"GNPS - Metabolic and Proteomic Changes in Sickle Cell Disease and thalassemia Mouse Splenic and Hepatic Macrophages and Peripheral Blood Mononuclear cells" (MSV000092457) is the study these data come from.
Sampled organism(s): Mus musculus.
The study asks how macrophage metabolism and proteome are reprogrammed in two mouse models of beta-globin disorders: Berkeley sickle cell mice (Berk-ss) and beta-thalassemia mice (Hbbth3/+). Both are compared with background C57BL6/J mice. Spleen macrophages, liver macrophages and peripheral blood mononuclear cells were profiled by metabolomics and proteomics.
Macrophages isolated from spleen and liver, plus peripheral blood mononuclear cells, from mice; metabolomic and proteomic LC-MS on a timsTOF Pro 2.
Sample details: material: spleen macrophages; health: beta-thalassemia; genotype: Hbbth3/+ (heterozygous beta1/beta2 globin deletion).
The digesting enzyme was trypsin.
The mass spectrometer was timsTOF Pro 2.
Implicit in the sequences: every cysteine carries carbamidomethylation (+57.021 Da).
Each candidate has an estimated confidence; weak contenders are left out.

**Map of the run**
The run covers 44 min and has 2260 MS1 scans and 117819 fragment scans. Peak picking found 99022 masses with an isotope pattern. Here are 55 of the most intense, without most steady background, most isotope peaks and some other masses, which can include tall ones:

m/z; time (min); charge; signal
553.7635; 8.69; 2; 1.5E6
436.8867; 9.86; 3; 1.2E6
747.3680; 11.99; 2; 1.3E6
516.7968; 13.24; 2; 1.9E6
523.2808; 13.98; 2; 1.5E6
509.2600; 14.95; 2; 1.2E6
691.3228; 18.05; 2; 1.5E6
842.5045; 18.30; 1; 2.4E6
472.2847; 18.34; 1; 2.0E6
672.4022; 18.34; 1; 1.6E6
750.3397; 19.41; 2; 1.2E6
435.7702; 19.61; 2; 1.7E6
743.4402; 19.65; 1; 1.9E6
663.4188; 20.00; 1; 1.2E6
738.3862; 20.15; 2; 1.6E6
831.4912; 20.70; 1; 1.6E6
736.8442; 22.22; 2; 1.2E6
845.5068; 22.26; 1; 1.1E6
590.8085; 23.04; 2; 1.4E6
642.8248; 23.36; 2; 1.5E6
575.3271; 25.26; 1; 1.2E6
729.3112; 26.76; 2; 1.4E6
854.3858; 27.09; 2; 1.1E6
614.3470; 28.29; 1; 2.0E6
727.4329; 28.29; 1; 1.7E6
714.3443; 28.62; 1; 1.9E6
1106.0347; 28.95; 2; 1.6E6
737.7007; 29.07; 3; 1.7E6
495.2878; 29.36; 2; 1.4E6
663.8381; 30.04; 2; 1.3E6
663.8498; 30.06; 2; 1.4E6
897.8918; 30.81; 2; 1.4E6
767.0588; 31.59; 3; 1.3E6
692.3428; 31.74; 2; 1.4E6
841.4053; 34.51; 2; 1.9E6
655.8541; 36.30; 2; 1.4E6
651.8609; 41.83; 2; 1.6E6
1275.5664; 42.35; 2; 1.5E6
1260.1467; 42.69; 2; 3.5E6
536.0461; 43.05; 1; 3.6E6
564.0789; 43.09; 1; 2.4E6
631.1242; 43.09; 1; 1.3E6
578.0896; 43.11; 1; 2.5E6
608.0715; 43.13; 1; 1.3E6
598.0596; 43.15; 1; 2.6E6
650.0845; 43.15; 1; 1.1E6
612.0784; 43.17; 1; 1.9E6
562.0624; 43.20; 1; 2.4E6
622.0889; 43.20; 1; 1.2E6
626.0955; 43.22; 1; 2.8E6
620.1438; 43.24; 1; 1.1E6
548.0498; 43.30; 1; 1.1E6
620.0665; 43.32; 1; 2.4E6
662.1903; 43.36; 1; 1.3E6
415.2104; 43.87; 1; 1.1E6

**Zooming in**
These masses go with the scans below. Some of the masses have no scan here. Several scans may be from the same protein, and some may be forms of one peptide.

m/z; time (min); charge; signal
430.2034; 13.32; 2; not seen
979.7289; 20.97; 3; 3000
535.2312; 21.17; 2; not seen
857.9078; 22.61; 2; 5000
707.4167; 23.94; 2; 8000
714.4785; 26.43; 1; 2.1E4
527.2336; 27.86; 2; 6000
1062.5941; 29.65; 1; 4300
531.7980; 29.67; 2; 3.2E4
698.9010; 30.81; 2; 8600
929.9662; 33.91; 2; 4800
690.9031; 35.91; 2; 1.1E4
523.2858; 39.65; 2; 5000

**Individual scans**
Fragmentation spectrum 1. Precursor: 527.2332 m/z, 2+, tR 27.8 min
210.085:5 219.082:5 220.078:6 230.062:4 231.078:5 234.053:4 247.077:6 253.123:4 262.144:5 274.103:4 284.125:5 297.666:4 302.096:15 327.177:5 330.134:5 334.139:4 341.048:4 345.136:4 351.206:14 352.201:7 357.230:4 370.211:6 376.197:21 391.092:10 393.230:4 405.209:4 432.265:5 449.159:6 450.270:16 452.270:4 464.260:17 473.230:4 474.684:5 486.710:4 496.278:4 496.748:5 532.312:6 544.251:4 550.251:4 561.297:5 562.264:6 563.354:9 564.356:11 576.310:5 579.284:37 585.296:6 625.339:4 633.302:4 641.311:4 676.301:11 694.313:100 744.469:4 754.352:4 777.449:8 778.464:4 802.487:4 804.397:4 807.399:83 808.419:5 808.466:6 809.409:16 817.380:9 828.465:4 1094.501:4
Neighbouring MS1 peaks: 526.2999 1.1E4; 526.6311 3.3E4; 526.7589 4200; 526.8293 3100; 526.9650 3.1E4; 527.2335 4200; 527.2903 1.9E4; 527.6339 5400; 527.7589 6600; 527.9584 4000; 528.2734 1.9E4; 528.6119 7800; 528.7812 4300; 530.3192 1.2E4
Sequence: DMIDDAFAR
Confidence in the match: very high
Protein: Matrix metalloproteinase-9 (Mmp9, P41245)
Peak assignments:
210.085 5 unknown
219.082 5 a2
220.078 6 unknown
230.062 4 unknown
231.078 5 unknown
234.053 4 unknown
247.077 6 b2
253.123 4 unknown
262.144 5 unknown
274.103 4 unknown
284.125 5 unknown
297.666 4 unknown
302.096 15 internal-DDA
327.177 5 unknown
330.134 5 unknown
334.139 4 internal-DAF
341.048 4 unknown
345.136 4 unknown
351.206 14 unknown
352.201 7 unknown
357.230 4 unknown
370.211 6 unknown
376.197 21 y3-17
391.092 10 unknown
393.230 4 y3
405.209 4 unknown
432.265 5 unknown
449.159 6 unknown
450.270 16 unknown
452.270 4 unknown
464.260 17 y4
473.230 4 unknown
474.684 5 unknown
486.710 4 unknown
496.278 4 unknown
496.748 5 unknown
532.312 6 unknown
544.251 4 unknown
550.251 4 unknown
561.297 5 unknown
562.264 6 y5-17
563.354 9 unknown
564.356 11 unknown
576.310 5 unknown
579.284 37 y5
585.296 6 unknown
625.339 4 unknown
633.302 4 unknown
641.311 4 unknown
676.301 11 y6-18
694.313 100 y6
744.469 4 unknown
754.352 4 unknown
777.449 8 unknown
778.464 4 unknown
802.487 4 unknown
804.397 4 unknown
807.399 83 y7
808.419 5 unknown
808.466 6 unknown
809.409 16 unknown
817.380 9 unknown
828.465 4 unknown
1094.501 4 unknown

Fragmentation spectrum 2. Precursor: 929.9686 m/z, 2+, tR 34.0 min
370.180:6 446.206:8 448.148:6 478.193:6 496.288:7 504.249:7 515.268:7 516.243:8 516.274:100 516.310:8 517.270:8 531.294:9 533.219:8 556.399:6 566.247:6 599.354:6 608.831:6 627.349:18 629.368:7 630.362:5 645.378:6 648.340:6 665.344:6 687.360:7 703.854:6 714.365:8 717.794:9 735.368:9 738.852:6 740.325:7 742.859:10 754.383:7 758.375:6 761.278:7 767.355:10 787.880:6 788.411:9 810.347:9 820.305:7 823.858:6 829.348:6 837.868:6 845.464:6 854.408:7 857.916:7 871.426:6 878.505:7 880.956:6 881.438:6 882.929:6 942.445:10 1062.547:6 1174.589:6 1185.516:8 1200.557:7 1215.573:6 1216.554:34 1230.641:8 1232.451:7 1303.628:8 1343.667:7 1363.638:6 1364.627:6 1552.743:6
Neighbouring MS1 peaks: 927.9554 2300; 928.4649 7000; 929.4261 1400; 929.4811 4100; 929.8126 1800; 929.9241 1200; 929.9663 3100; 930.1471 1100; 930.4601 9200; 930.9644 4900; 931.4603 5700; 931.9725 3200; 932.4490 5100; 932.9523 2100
Sequence: VPIWDQDTQFLPGSQK
Confidence in the match: high
Protein: WD repeat-containing protein 74 (Wdr74, Q8VCG3)
Peak assignments:
370.180 6 unknown
446.206 8 unknown
448.148 6 unknown
478.193 6 unknown
496.288 7 b4
504.249 7 unknown
515.268 7 unknown
516.243 8 unknown
516.274 100 y5
516.310 8 unknown
517.270 8 unknown
531.294 9 unknown
533.219 8 unknown
556.399 6 unknown
566.247 6 unknown
599.354 6 unknown
608.831 6 unknown
627.349 18 unknown
629.368 7 y6
630.362 5 unknown
645.378 6 unknown
648.340 6 unknown
665.344 6 unknown
687.360 7 unknown
703.854 6 unknown
714.365 8 unknown
717.794 9 unknown
735.368 9 unknown
738.852 6 unknown
740.325 7 unknown
742.859 10 unknown
754.383 7 unknown
758.375 6 unknown
761.278 7 unknown
767.355 10 unknown
787.880 6 unknown
788.411 9 unknown
810.347 9 unknown
820.305 7 unknown
823.858 6 unknown
829.348 6 unknown
837.868 6 unknown
845.464 6 unknown
854.408 7 b7
857.916 7 unknown
871.426 6 y15-18(2+)
878.505 7 unknown
880.956 6 unknown
881.438 6 unknown
882.929 6 unknown
942.445 10 unknown
1062.547 6 unknown
1174.589 6 unknown
1185.516 8 unknown
1200.557 7 unknown
1215.573 6 unknown
1216.554 34 unknown
1230.641 8 unknown
1232.451 7 unknown
1303.628 8 unknown
1343.667 7 b11
1363.638 6 y12
1364.627 6 unknown
1552.743 6 unknown

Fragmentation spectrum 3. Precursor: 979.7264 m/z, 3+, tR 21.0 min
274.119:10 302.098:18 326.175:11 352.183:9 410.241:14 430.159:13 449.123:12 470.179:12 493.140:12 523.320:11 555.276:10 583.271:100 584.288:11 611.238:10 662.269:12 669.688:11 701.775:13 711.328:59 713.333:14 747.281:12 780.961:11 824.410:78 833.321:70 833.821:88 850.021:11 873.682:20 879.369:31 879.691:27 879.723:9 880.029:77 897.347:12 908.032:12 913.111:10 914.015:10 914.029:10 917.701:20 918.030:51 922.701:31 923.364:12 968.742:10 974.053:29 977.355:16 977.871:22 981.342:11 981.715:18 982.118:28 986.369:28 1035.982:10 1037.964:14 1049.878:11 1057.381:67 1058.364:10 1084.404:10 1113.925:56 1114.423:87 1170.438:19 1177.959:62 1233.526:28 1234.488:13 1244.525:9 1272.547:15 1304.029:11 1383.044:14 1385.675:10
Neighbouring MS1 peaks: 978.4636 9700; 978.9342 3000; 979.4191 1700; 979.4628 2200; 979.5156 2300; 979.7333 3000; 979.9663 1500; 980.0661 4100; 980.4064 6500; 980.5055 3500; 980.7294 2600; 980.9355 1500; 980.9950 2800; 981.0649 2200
Sequence: GEDPALQICCQPSCTPHPVCCHCPG
Confidence in the match: high
Protein: Arylsulfatase A (Arsa, P50428)
Peak assignments:
274.119 10 internal-IC
302.098 18 b3
326.175 11 unknown
352.183 9 unknown
410.241 14 internal-PALQ
430.159 13 unknown
449.123 12 internal-CCQ
470.179 12 y4
493.140 12 unknown
523.320 11 internal-PALQI
555.276 10 a6
583.271 100 b6
584.288 11 unknown
611.238 10 unknown
662.269 12 unknown
669.688 11 unknown
701.775 13 unknown
711.328 59 b7
713.333 14 unknown
747.281 12 unknown
780.961 11 unknown
824.410 78 b8
833.321 70 y14(2+)
833.821 88 y14(2+) isotope
850.021 11 unknown
873.682 20 unknown
879.369 31 unknown
879.691 27 unknown
879.723 9 unknown
880.029 77 unknown
897.347 12 y15(2+)
908.032 12 unknown
913.111 10 unknown
914.015 10 unknown
914.029 10 unknown
917.701 20 y23(3+)
918.030 51 y23(3+) isotope
922.701 31 unknown
923.364 12 unknown
968.742 10 unknown
974.053 29 prec-17(3+)
977.355 16 y16(2+)
977.871 22 unknown
981.342 11 unknown
981.715 18 unknown
982.118 28 unknown
986.369 28 y8
1035.982 10 unknown
1037.964 14 unknown
1049.878 11 unknown
1057.381 67 y17(2+)
1058.364 10 unknown
1084.404 10 unknown
1113.925 56 y18(2+)
1114.423 87 y18(2+) isotope
1170.438 19 unknown
1177.959 62 y19(2+)
1233.526 28 unknown
1234.488 13 b21(2+)
1244.525 9 unknown
1272.547 15 b11
1304.029 11 unknown
1383.044 14 b23(2+)
1385.675 10 unknown

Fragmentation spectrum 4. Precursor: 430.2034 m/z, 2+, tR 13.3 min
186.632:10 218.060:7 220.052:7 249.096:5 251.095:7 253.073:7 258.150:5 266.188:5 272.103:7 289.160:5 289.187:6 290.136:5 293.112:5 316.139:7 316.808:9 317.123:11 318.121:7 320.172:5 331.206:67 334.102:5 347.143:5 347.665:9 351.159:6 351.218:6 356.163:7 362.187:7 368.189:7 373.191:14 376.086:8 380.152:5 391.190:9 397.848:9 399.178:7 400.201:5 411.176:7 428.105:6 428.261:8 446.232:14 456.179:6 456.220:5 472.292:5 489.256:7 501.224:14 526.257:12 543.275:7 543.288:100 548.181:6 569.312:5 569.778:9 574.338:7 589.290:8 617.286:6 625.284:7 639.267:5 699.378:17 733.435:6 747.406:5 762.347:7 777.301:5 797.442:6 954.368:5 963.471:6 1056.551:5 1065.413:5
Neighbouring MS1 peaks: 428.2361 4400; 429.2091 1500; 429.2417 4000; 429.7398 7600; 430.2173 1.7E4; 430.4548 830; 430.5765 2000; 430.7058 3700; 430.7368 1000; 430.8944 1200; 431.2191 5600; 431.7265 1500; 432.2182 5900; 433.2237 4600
Sequence: CGVPDVGR
Confidence in the match: very high
Protein: Matrix metalloproteinase-9 (Mmp9, P41245)
Peak assignments:
186.632 10 unknown
218.060 7 b2
220.052 7 unknown
249.096 5 unknown
251.095 7 unknown
253.073 7 unknown
258.150 5 unknown
266.188 5 unknown
272.103 7 unknown
289.160 5 unknown
289.187 6 unknown
290.136 5 unknown
293.112 5 unknown
316.139 7 unknown
316.808 9 unknown
317.123 11 b3
318.121 7 unknown
320.172 5 unknown
331.206 67 y3
334.102 5 unknown
347.143 5 unknown
347.665 9 unknown
351.159 6 unknown
351.218 6 unknown
356.163 7 unknown
362.187 7 unknown
368.189 7 unknown
373.191 14 unknown
376.086 8 unknown
380.152 5 unknown
391.190 9 unknown
397.848 9 unknown
399.178 7 unknown
400.201 5 unknown
411.176 7 unknown
428.105 6 unknown
428.261 8 unknown
446.232 14 y4
456.179 6 unknown
456.220 5 unknown
472.292 5 unknown
489.256 7 unknown
501.224 14 unknown
526.257 12 y5-17
543.275 7 unknown
543.288 100 y5
548.181 6 unknown
569.312 5 unknown
569.778 9 unknown
574.338 7 unknown
589.290 8 unknown
617.286 6 unknown
625.284 7 unknown
639.267 5 unknown
699.378 17 y7
733.435 6 unknown
747.406 5 unknown
762.347 7 unknown
777.301 5 unknown
797.442 6 unknown
954.368 5 unknown
963.471 6 unknown
1056.551 5 unknown
1065.413 5 unknown

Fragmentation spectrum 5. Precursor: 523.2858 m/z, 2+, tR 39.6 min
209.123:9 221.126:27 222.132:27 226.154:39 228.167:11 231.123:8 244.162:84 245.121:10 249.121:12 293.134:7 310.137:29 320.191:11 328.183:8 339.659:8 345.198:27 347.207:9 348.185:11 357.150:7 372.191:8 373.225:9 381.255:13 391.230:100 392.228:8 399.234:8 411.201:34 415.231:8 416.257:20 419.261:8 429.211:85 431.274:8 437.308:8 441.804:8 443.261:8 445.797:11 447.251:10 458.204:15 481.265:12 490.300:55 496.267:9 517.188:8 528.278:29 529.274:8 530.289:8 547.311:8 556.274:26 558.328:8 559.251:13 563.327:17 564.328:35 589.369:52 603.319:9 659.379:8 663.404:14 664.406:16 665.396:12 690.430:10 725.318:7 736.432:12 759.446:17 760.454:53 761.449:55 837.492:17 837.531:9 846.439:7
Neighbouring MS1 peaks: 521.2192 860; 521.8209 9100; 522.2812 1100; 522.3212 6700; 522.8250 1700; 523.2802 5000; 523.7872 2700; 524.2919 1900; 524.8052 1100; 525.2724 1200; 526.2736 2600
Sequence: (pyro)-QPTFVVFPK
Confidence in the match: very high
Protein: Matrix metalloproteinase-9 (Mmp9, P41245)
Peak assignments:
209.123 9 unknown
221.126 27 unknown
222.132 27 unknown
226.154 39 y2-18
228.167 11 unknown
231.123 8 unknown
244.162 84 y2
245.121 10 unknown
249.121 12 unknown
293.134 7 unknown
310.137 29 b3
320.191 11 unknown
328.183 8 unknown
339.659 8 unknown
345.198 27 unknown
347.207 9 unknown
348.185 11 unknown
357.150 7 unknown
372.191 8 unknown
373.225 9 unknown
381.255 13 unknown
391.230 100 y3
392.228 8 unknown
399.234 8 unknown
411.201 34 unknown
415.231 8 unknown
416.257 20 unknown
419.261 8 unknown
429.211 85 unknown
431.274 8 unknown
437.308 8 unknown
441.804 8 unknown
443.261 8 internal-VVFP
445.797 11 unknown
447.251 10 unknown
458.204 15 unknown
481.265 12 unknown
490.300 55 y4
496.267 9 unknown
517.188 8 unknown
528.278 29 a5
529.274 8 unknown
530.289 8 unknown
547.311 8 unknown
556.274 26 b5
558.328 8 unknown
559.251 13 unknown
563.327 17 unknown
564.328 35 unknown
589.369 52 y5
603.319 9 unknown
659.379 8 unknown
663.404 14 unknown
664.406 16 unknown
665.396 12 unknown
690.430 10 unknown
725.318 7 unknown
736.432 12 y6
759.446 17 unknown
760.454 53 unknown
761.449 55 unknown
837.492 17 y7
837.531 9 unknown
846.439 7 unknown

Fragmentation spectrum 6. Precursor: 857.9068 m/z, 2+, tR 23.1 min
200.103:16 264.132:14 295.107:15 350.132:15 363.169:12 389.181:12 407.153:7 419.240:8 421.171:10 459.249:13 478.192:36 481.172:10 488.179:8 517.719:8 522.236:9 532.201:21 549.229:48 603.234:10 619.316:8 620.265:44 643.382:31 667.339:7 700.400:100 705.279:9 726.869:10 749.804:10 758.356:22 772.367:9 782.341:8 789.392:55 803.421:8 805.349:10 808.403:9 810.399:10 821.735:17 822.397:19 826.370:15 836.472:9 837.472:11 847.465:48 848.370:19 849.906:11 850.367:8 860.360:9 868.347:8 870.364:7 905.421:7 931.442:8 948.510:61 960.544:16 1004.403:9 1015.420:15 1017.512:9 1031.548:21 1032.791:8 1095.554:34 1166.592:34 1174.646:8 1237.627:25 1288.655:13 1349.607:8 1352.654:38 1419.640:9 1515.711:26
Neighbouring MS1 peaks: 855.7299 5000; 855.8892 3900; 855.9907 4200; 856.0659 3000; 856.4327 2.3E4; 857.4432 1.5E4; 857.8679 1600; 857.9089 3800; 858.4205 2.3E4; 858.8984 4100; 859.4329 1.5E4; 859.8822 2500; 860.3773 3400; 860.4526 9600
Sequence: AQYDAAM(ox)TFGPSQIAK
Confidence in the match: very high
Protein: Arylsulfatase A (Arsa, P50428)
Peak assignments:
200.103 16 b2
264.132 14 unknown
295.107 15 unknown
350.132 15 internal-YDA
363.169 12 b3
389.181 12 internal-FGPS
407.153 7 internal-QYD
419.240 8 unknown
421.171 10 internal-YDAA
459.249 13 unknown
478.192 36 b4
481.172 10 unknown
488.179 8 unknown
517.719 8 unknown
522.236 9 unknown
532.201 21 b5-17
549.229 48 b5
603.234 10 b6-17
619.316 8 y12(2+)
620.265 44 b6
643.382 31 y6
667.339 7 unknown
700.400 100 y7
705.279 9 unknown
726.869 10 unknown
749.804 10 unknown
758.356 22 y14(2+)
772.367 9 unknown
782.341 8 unknown
789.392 55 unknown
803.421 8 unknown
805.349 10 unknown
808.403 9 unknown
810.399 10 unknown
821.735 17 unknown
822.397 19 y15(2+)
826.370 15 unknown
836.472 9 unknown
837.472 11 unknown
847.465 48 y8
848.370 19 unknown
849.906 11 unknown
850.367 8 unknown
860.360 9 unknown
868.347 8 b8
870.364 7 unknown
905.421 7 unknown
931.442 8 unknown
948.510 61 y9
960.544 16 unknown
1004.403 9 unknown
1015.420 15 b9
1017.512 9 unknown
1031.548 21 y10-64
1032.791 8 unknown
1095.554 34 y10
1166.592 34 y11
1174.646 8 unknown
1237.627 25 y12
1288.655 13 y13-64
1349.607 8 unknown
1352.654 38 y13
1419.640 9 unknown
1515.711 26 y14

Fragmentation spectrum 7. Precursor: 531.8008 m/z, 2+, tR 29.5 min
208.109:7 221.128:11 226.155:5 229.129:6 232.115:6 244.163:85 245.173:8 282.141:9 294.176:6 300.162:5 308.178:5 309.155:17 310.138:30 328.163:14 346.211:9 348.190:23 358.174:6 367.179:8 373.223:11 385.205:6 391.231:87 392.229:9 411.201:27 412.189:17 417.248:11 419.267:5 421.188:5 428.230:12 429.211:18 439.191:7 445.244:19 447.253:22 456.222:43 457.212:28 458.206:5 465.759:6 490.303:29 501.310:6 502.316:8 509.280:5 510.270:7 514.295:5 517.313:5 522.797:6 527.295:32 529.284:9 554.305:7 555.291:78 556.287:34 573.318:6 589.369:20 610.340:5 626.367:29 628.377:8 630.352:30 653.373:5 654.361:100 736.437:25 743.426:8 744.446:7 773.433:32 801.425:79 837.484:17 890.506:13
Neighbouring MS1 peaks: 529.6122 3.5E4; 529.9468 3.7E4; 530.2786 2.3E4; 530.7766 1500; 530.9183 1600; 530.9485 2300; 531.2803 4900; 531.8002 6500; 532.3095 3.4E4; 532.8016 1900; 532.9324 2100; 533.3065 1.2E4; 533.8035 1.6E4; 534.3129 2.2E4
Against scan 5, the neutral mass is about 17.03 Da heavier. Shared peaks include scan 5's y2, y3, y4, y5, y6 and y7.
Sequence: QPTFVVFPK
Confidence in the match: very high
Protein: Matrix metalloproteinase-9 (Mmp9, P41245)
Peak assignments:
208.109 7 b2-18
221.128 11 unknown
226.155 5 y2-18
229.129 6 unknown
232.115 6 unknown
244.163 85 y2
245.173 8 unknown
282.141 9 unknown
294.176 6 unknown
300.162 5 unknown
308.178 5 unknown
309.155 17 b3-18
310.138 30 b3-17
328.163 14 unknown
346.211 9 internal-FVV
348.190 23 internal-TFV
358.174 6 unknown
367.179 8 unknown
373.223 11 y3-18
385.205 6 unknown
391.231 87 y3
392.229 9 unknown
411.201 27 unknown
412.189 17 unknown
417.248 11 unknown
419.267 5 unknown
421.188 5 unknown
428.230 12 unknown
429.211 18 unknown
439.191 7 unknown
445.244 19 internal-PTFV
447.253 22 unknown
456.222 43 b4-18
457.212 28 b4-17
458.206 5 unknown
465.759 6 unknown
490.303 29 y4
501.310 6 unknown
502.316 8 unknown
509.280 5 unknown
510.270 7 unknown
514.295 5 unknown
517.313 5 unknown
522.797 6 prec-18(2+)
527.295 32 unknown
529.284 9 unknown
554.305 7 unknown
555.291 78 b5-18
556.287 34 unknown
573.318 6 unknown
589.369 20 y5
610.340 5 unknown
626.367 29 unknown
628.377 8 unknown
630.352 30 unknown
653.373 5 unknown
654.361 100 b6-18
736.437 25 y6
743.426 8 unknown
744.446 7 unknown
773.433 32 unknown
801.425 79 b7-18
837.484 17 y7
890.506 13 unknown

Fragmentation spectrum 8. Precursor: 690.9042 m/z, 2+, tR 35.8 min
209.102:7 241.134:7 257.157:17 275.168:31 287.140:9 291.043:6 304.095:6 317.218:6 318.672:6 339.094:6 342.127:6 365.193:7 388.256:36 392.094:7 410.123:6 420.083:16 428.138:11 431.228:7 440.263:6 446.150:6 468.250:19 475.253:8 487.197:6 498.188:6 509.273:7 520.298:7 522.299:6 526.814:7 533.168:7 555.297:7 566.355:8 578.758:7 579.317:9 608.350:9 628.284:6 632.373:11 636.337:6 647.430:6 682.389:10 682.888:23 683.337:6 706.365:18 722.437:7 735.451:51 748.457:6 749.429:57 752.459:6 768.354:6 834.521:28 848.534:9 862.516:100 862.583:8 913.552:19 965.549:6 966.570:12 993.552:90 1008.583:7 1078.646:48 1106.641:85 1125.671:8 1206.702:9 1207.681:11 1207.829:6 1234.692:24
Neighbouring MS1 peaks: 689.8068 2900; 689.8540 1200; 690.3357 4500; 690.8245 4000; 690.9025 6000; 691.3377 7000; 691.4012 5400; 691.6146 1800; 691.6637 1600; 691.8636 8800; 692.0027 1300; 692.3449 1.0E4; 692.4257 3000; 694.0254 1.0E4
Sequence: (pyro)-QSLRPALLMLQK
Confidence in the match: very high
Protein: Matrix metalloproteinase-9 (Mmp9, P41245)
Peak assignments:
209.102 7 unknown
241.134 7 unknown
257.157 17 unknown
275.168 31 y2
287.140 9 unknown
291.043 6 unknown
304.095 6 unknown
317.218 6 unknown
318.672 6 b6(2+)
339.094 6 unknown
342.127 6 unknown
365.193 7 unknown
388.256 36 y3
392.094 7 unknown
410.123 6 unknown
420.083 16 unknown
428.138 11 unknown
431.228 7 unknown
440.263 6 a4
446.150 6 unknown
468.250 19 b4
475.253 8 unknown
487.197 6 unknown
498.188 6 unknown
509.273 7 unknown
520.298 7 unknown
522.299 6 unknown
526.814 7 y9-17(2+)
533.168 7 unknown
555.297 7 unknown
566.355 8 unknown
578.758 7 unknown
579.317 9 unknown
608.350 9 a6
628.284 6 unknown
632.373 11 y5
636.337 6 b6
647.430 6 unknown
682.389 10 prec-17(2+)
682.888 23 unknown
683.337 6 unknown
706.365 18 unknown
722.437 7 unknown
735.451 51 unknown
748.457 6 unknown
749.429 57 b7
752.459 6 unknown
768.354 6 unknown
834.521 28 a8
848.534 9 unknown
862.516 100 b8
862.583 8 unknown
913.552 19 y8
965.549 6 unknown
966.570 12 unknown
993.552 90 b9
1008.583 7 unknown
1078.646 48 a10
1106.641 85 b10
1125.671 8 unknown
1206.702 9 a11
1207.681 11 unknown
1207.829 6 unknown
1234.692 24 b11

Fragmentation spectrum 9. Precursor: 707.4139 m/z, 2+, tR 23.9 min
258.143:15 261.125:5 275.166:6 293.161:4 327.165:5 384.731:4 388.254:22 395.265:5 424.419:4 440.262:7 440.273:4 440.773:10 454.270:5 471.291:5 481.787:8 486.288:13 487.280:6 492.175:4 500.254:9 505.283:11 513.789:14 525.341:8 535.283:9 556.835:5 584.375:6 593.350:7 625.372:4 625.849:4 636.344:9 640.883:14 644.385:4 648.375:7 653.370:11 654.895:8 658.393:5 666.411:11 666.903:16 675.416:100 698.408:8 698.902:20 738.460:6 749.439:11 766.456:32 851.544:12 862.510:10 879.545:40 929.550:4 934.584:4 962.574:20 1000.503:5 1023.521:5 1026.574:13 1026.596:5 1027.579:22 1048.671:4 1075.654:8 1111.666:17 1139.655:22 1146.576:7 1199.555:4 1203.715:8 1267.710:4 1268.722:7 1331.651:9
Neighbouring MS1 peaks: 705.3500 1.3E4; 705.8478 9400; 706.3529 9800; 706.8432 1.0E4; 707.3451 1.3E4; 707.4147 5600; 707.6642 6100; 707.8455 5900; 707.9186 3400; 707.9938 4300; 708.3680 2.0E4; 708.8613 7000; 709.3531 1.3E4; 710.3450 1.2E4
Against scan 8, this peptide measures about 33.02 Da heavier. The peaks in common include scan 8's y2 and y3. Shifted by that mass: scan 8's b9 to 1026.574, b10 to 1139.655, b11 to 1267.710.
Sequence: QSLRPALLM(ox)LQK
Confidence in the match: very high
Protein: Matrix metalloproteinase-9 (Mmp9, P41245)
Peak assignments:
258.143 15 y2-17
261.125 5 internal-LM(ox)
275.166 6 y2
293.161 4 unknown
327.165 5 unknown
384.731 4 unknown
388.254 22 y3
395.265 5 internal-PALL
424.419 4 unknown
440.262 7 unknown
440.273 4 b8(2+)
440.773 10 unknown
454.270 5 unknown
471.291 5 y4-64
481.787 8 unknown
486.288 13 unknown
487.280 6 unknown
492.175 4 unknown
500.254 9 unknown
505.283 11 b9-17(2+)
513.789 14 b9(2+)
525.341 8 unknown
535.283 9 y4
556.835 5 unknown
584.375 6 y5-64
593.350 7 unknown
625.372 4 a6
625.849 4 b11-17(2+)
636.344 9 b6-17
640.883 14 unknown
644.385 4 unknown
648.375 7 y5
653.370 11 b6
654.895 8 unknown
658.393 5 unknown
666.411 11 unknown
666.903 16 unknown
675.416 100 prec-64(2+)
698.408 8 prec-18(2+)
698.902 20 prec-17(2+)
738.460 6 a7
749.439 11 b7-17
766.456 32 b7
851.544 12 a8
862.510 10 b8-17
879.545 40 b8
929.550 4 y8
934.584 4 unknown
962.574 20 b9-64
1000.503 5 unknown
1023.521 5 unknown
1026.574 13 b9
1026.596 5 unknown
1027.579 22 unknown
1048.671 4 unknown
1075.654 8 b10-64
1111.666 17 a10
1139.655 22 b10
1146.576 7 unknown
1199.555 4 unknown
1203.715 8 b11-64
1267.710 4 b11
1268.722 7 y11-17
1331.651 9 unknown

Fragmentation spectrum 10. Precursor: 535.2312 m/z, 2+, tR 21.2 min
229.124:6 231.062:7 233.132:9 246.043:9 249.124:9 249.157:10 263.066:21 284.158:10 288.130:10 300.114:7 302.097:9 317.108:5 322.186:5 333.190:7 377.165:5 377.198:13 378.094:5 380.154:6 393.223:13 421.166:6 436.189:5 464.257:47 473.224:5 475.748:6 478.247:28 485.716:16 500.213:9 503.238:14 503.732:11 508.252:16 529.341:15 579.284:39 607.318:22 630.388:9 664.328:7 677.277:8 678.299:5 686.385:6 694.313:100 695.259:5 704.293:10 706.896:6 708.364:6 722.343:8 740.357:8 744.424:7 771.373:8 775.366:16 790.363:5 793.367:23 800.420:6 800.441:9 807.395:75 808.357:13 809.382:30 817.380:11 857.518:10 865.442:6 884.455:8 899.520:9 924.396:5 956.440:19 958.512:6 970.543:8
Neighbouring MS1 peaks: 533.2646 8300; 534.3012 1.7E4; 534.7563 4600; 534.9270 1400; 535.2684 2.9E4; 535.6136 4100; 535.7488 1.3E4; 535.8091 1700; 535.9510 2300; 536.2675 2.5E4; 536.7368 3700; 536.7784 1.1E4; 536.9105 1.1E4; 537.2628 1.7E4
Compared with scan 1, the neutral mass is about 16.00 Da heavier. Recurring here: that scan's y3, y4, y5, y6 and y7. Moved by the same mass: that scan's b2 to 263.066.
Sequence: DM(ox)IDDAFAR
Confidence in the match: very high
Protein: Matrix metalloproteinase-9 (Mmp9, P41245)
Peak assignments:
229.124 6 y2-17
231.062 7 unknown
233.132 9 unknown
246.043 9 unknown
249.124 9 unknown
249.157 10 unknown
263.066 21 b2
284.158 10 unknown
288.130 10 unknown
300.114 7 unknown
302.097 9 internal-DDA
317.108 5 unknown
322.186 5 unknown
333.190 7 unknown
377.165 5 unknown
377.198 13 unknown
378.094 5 unknown
380.154 6 unknown
393.223 13 y3
421.166 6 unknown
436.189 5 unknown
464.257 47 y4
473.224 5 unknown
475.748 6 unknown
478.247 28 unknown
485.716 16 unknown
500.213 9 unknown
503.238 14 unknown
503.732 11 unknown
508.252 16 unknown
529.341 15 unknown
579.284 39 y5
607.318 22 unknown
630.388 9 unknown
664.328 7 unknown
677.277 8 y6-17
678.299 5 unknown
686.385 6 unknown
694.313 100 y6
695.259 5 unknown
704.293 10 unknown
706.896 6 unknown
708.364 6 unknown
722.343 8 unknown
740.357 8 unknown
744.424 7 unknown
771.373 8 unknown
775.366 16 unknown
790.363 5 y7-17
793.367 23 unknown
800.420 6 unknown
800.441 9 unknown
807.395 75 y7
808.357 13 unknown
809.382 30 unknown
817.380 11 unknown
857.518 10 unknown
865.442 6 unknown
884.455 8 unknown
899.520 9 unknown
924.396 5 unknown
956.440 19 unknown
958.512 6 unknown
970.543 8 unknown

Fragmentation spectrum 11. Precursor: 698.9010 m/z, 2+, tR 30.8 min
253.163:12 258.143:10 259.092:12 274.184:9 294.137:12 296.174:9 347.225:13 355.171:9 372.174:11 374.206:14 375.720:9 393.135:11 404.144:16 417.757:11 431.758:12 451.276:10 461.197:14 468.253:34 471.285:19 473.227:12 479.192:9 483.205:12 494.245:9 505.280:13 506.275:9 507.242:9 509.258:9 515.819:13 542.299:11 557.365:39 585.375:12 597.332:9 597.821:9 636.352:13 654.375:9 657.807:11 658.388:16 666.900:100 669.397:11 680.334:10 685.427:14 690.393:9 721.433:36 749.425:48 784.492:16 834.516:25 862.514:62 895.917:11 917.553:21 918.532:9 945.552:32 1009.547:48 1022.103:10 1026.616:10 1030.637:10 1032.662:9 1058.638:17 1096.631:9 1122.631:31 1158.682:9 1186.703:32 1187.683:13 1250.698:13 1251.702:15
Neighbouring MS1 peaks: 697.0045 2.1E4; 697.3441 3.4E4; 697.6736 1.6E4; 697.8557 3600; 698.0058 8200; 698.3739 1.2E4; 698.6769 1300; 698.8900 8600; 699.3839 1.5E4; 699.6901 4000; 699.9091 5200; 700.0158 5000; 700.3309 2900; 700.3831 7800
Relative to scan 8, this peptide measures about 15.99 Da heavier. Recurring here: that scan's b4, b6, b7 and b8. Moved by the same mass: scan 8's b9 to 1009.547, b10 to 1122.631, b11 to 1250.698.
Sequence: (pyro)-QSLRPALLM(ox)LQK
Confidence in the match: very high
Protein: Matrix metalloproteinase-9 (Mmp9, P41245)
Peak assignments:
253.163 12 unknown
258.143 10 y2-17
259.092 12 unknown
274.184 9 unknown
294.137 12 unknown
296.174 9 unknown
347.225 13 unknown
355.171 9 unknown
372.174 11 unknown
374.206 14 unknown
375.720 9 unknown
393.135 11 unknown
404.144 16 unknown
417.757 11 unknown
431.758 12 b8(2+)
451.276 10 unknown
461.197 14 unknown
468.253 34 b4
471.285 19 unknown
473.227 12 unknown
479.192 9 unknown
483.205 12 unknown
494.245 9 unknown
505.280 13 b9(2+)
506.275 9 unknown
507.242 9 unknown
509.258 9 unknown
515.819 13 unknown
542.299 11 internal-PALLM(ox)
557.365 39 unknown
585.375 12 unknown
597.332 9 unknown
597.821 9 unknown
636.352 13 b6
654.375 9 unknown
657.807 11 unknown
658.388 16 unknown
666.900 100 prec-64(2+)
669.397 11 unknown
680.334 10 unknown
685.427 14 unknown
690.393 9 prec-17(2+)
721.433 36 a7
749.425 48 b7
784.492 16 unknown
834.516 25 a8
862.514 62 b8
895.917 11 unknown
917.553 21 unknown
918.532 9 unknown
945.552 32 b9-64
1009.547 48 b9
1022.103 10 unknown
1026.616 10 unknown
1030.637 10 unknown
1032.662 9 unknown
1058.638 17 b10-64
1096.631 9 unknown
1122.631 31 b10
1158.682 9 unknown
1186.703 32 unknown
1187.683 13 unknown
1250.698 13 b11
1251.702 15 b11 isotope

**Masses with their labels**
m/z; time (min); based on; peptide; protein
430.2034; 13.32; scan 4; CGVPDVGR; Mmp9
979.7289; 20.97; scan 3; GEDPALQICCQPSCTPHPVCCHCPG; Arsa
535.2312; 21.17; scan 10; DM(ox)IDDAFAR; Mmp9
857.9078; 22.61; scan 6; AQYDAAM(ox)TFGPSQIAK; Arsa
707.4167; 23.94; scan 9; QSLRPALLM(ox)LQK; Mmp9
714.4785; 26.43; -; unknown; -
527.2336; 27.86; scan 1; DMIDDAFAR; Mmp9
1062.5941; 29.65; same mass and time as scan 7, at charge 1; QPTFVVFPK; Mmp9
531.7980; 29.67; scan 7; QPTFVVFPK; Mmp9
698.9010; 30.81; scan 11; (pyro)-QSLRPALLM(ox)LQK; Mmp9
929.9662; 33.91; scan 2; VPIWDQDTQFLPGSQK; Wdr74
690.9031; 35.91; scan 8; (pyro)-QSLRPALLMLQK; Mmp9
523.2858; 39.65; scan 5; (pyro)-QPTFVVFPK; Mmp9

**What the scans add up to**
- Scans 1, 4, 5, 7, 8, 9, 10 and 11: 4 peptides of Matrix metalloproteinase-9 (Mmp9, P41245). These scans cover residues 25-33, 66-77, 100-107 and 135-143 of its 730 residues.
- Scans 3 and 6: 2 peptides of Arylsulfatase A (Arsa, P50428). These scans cover residues 463-503 of its 506 residues.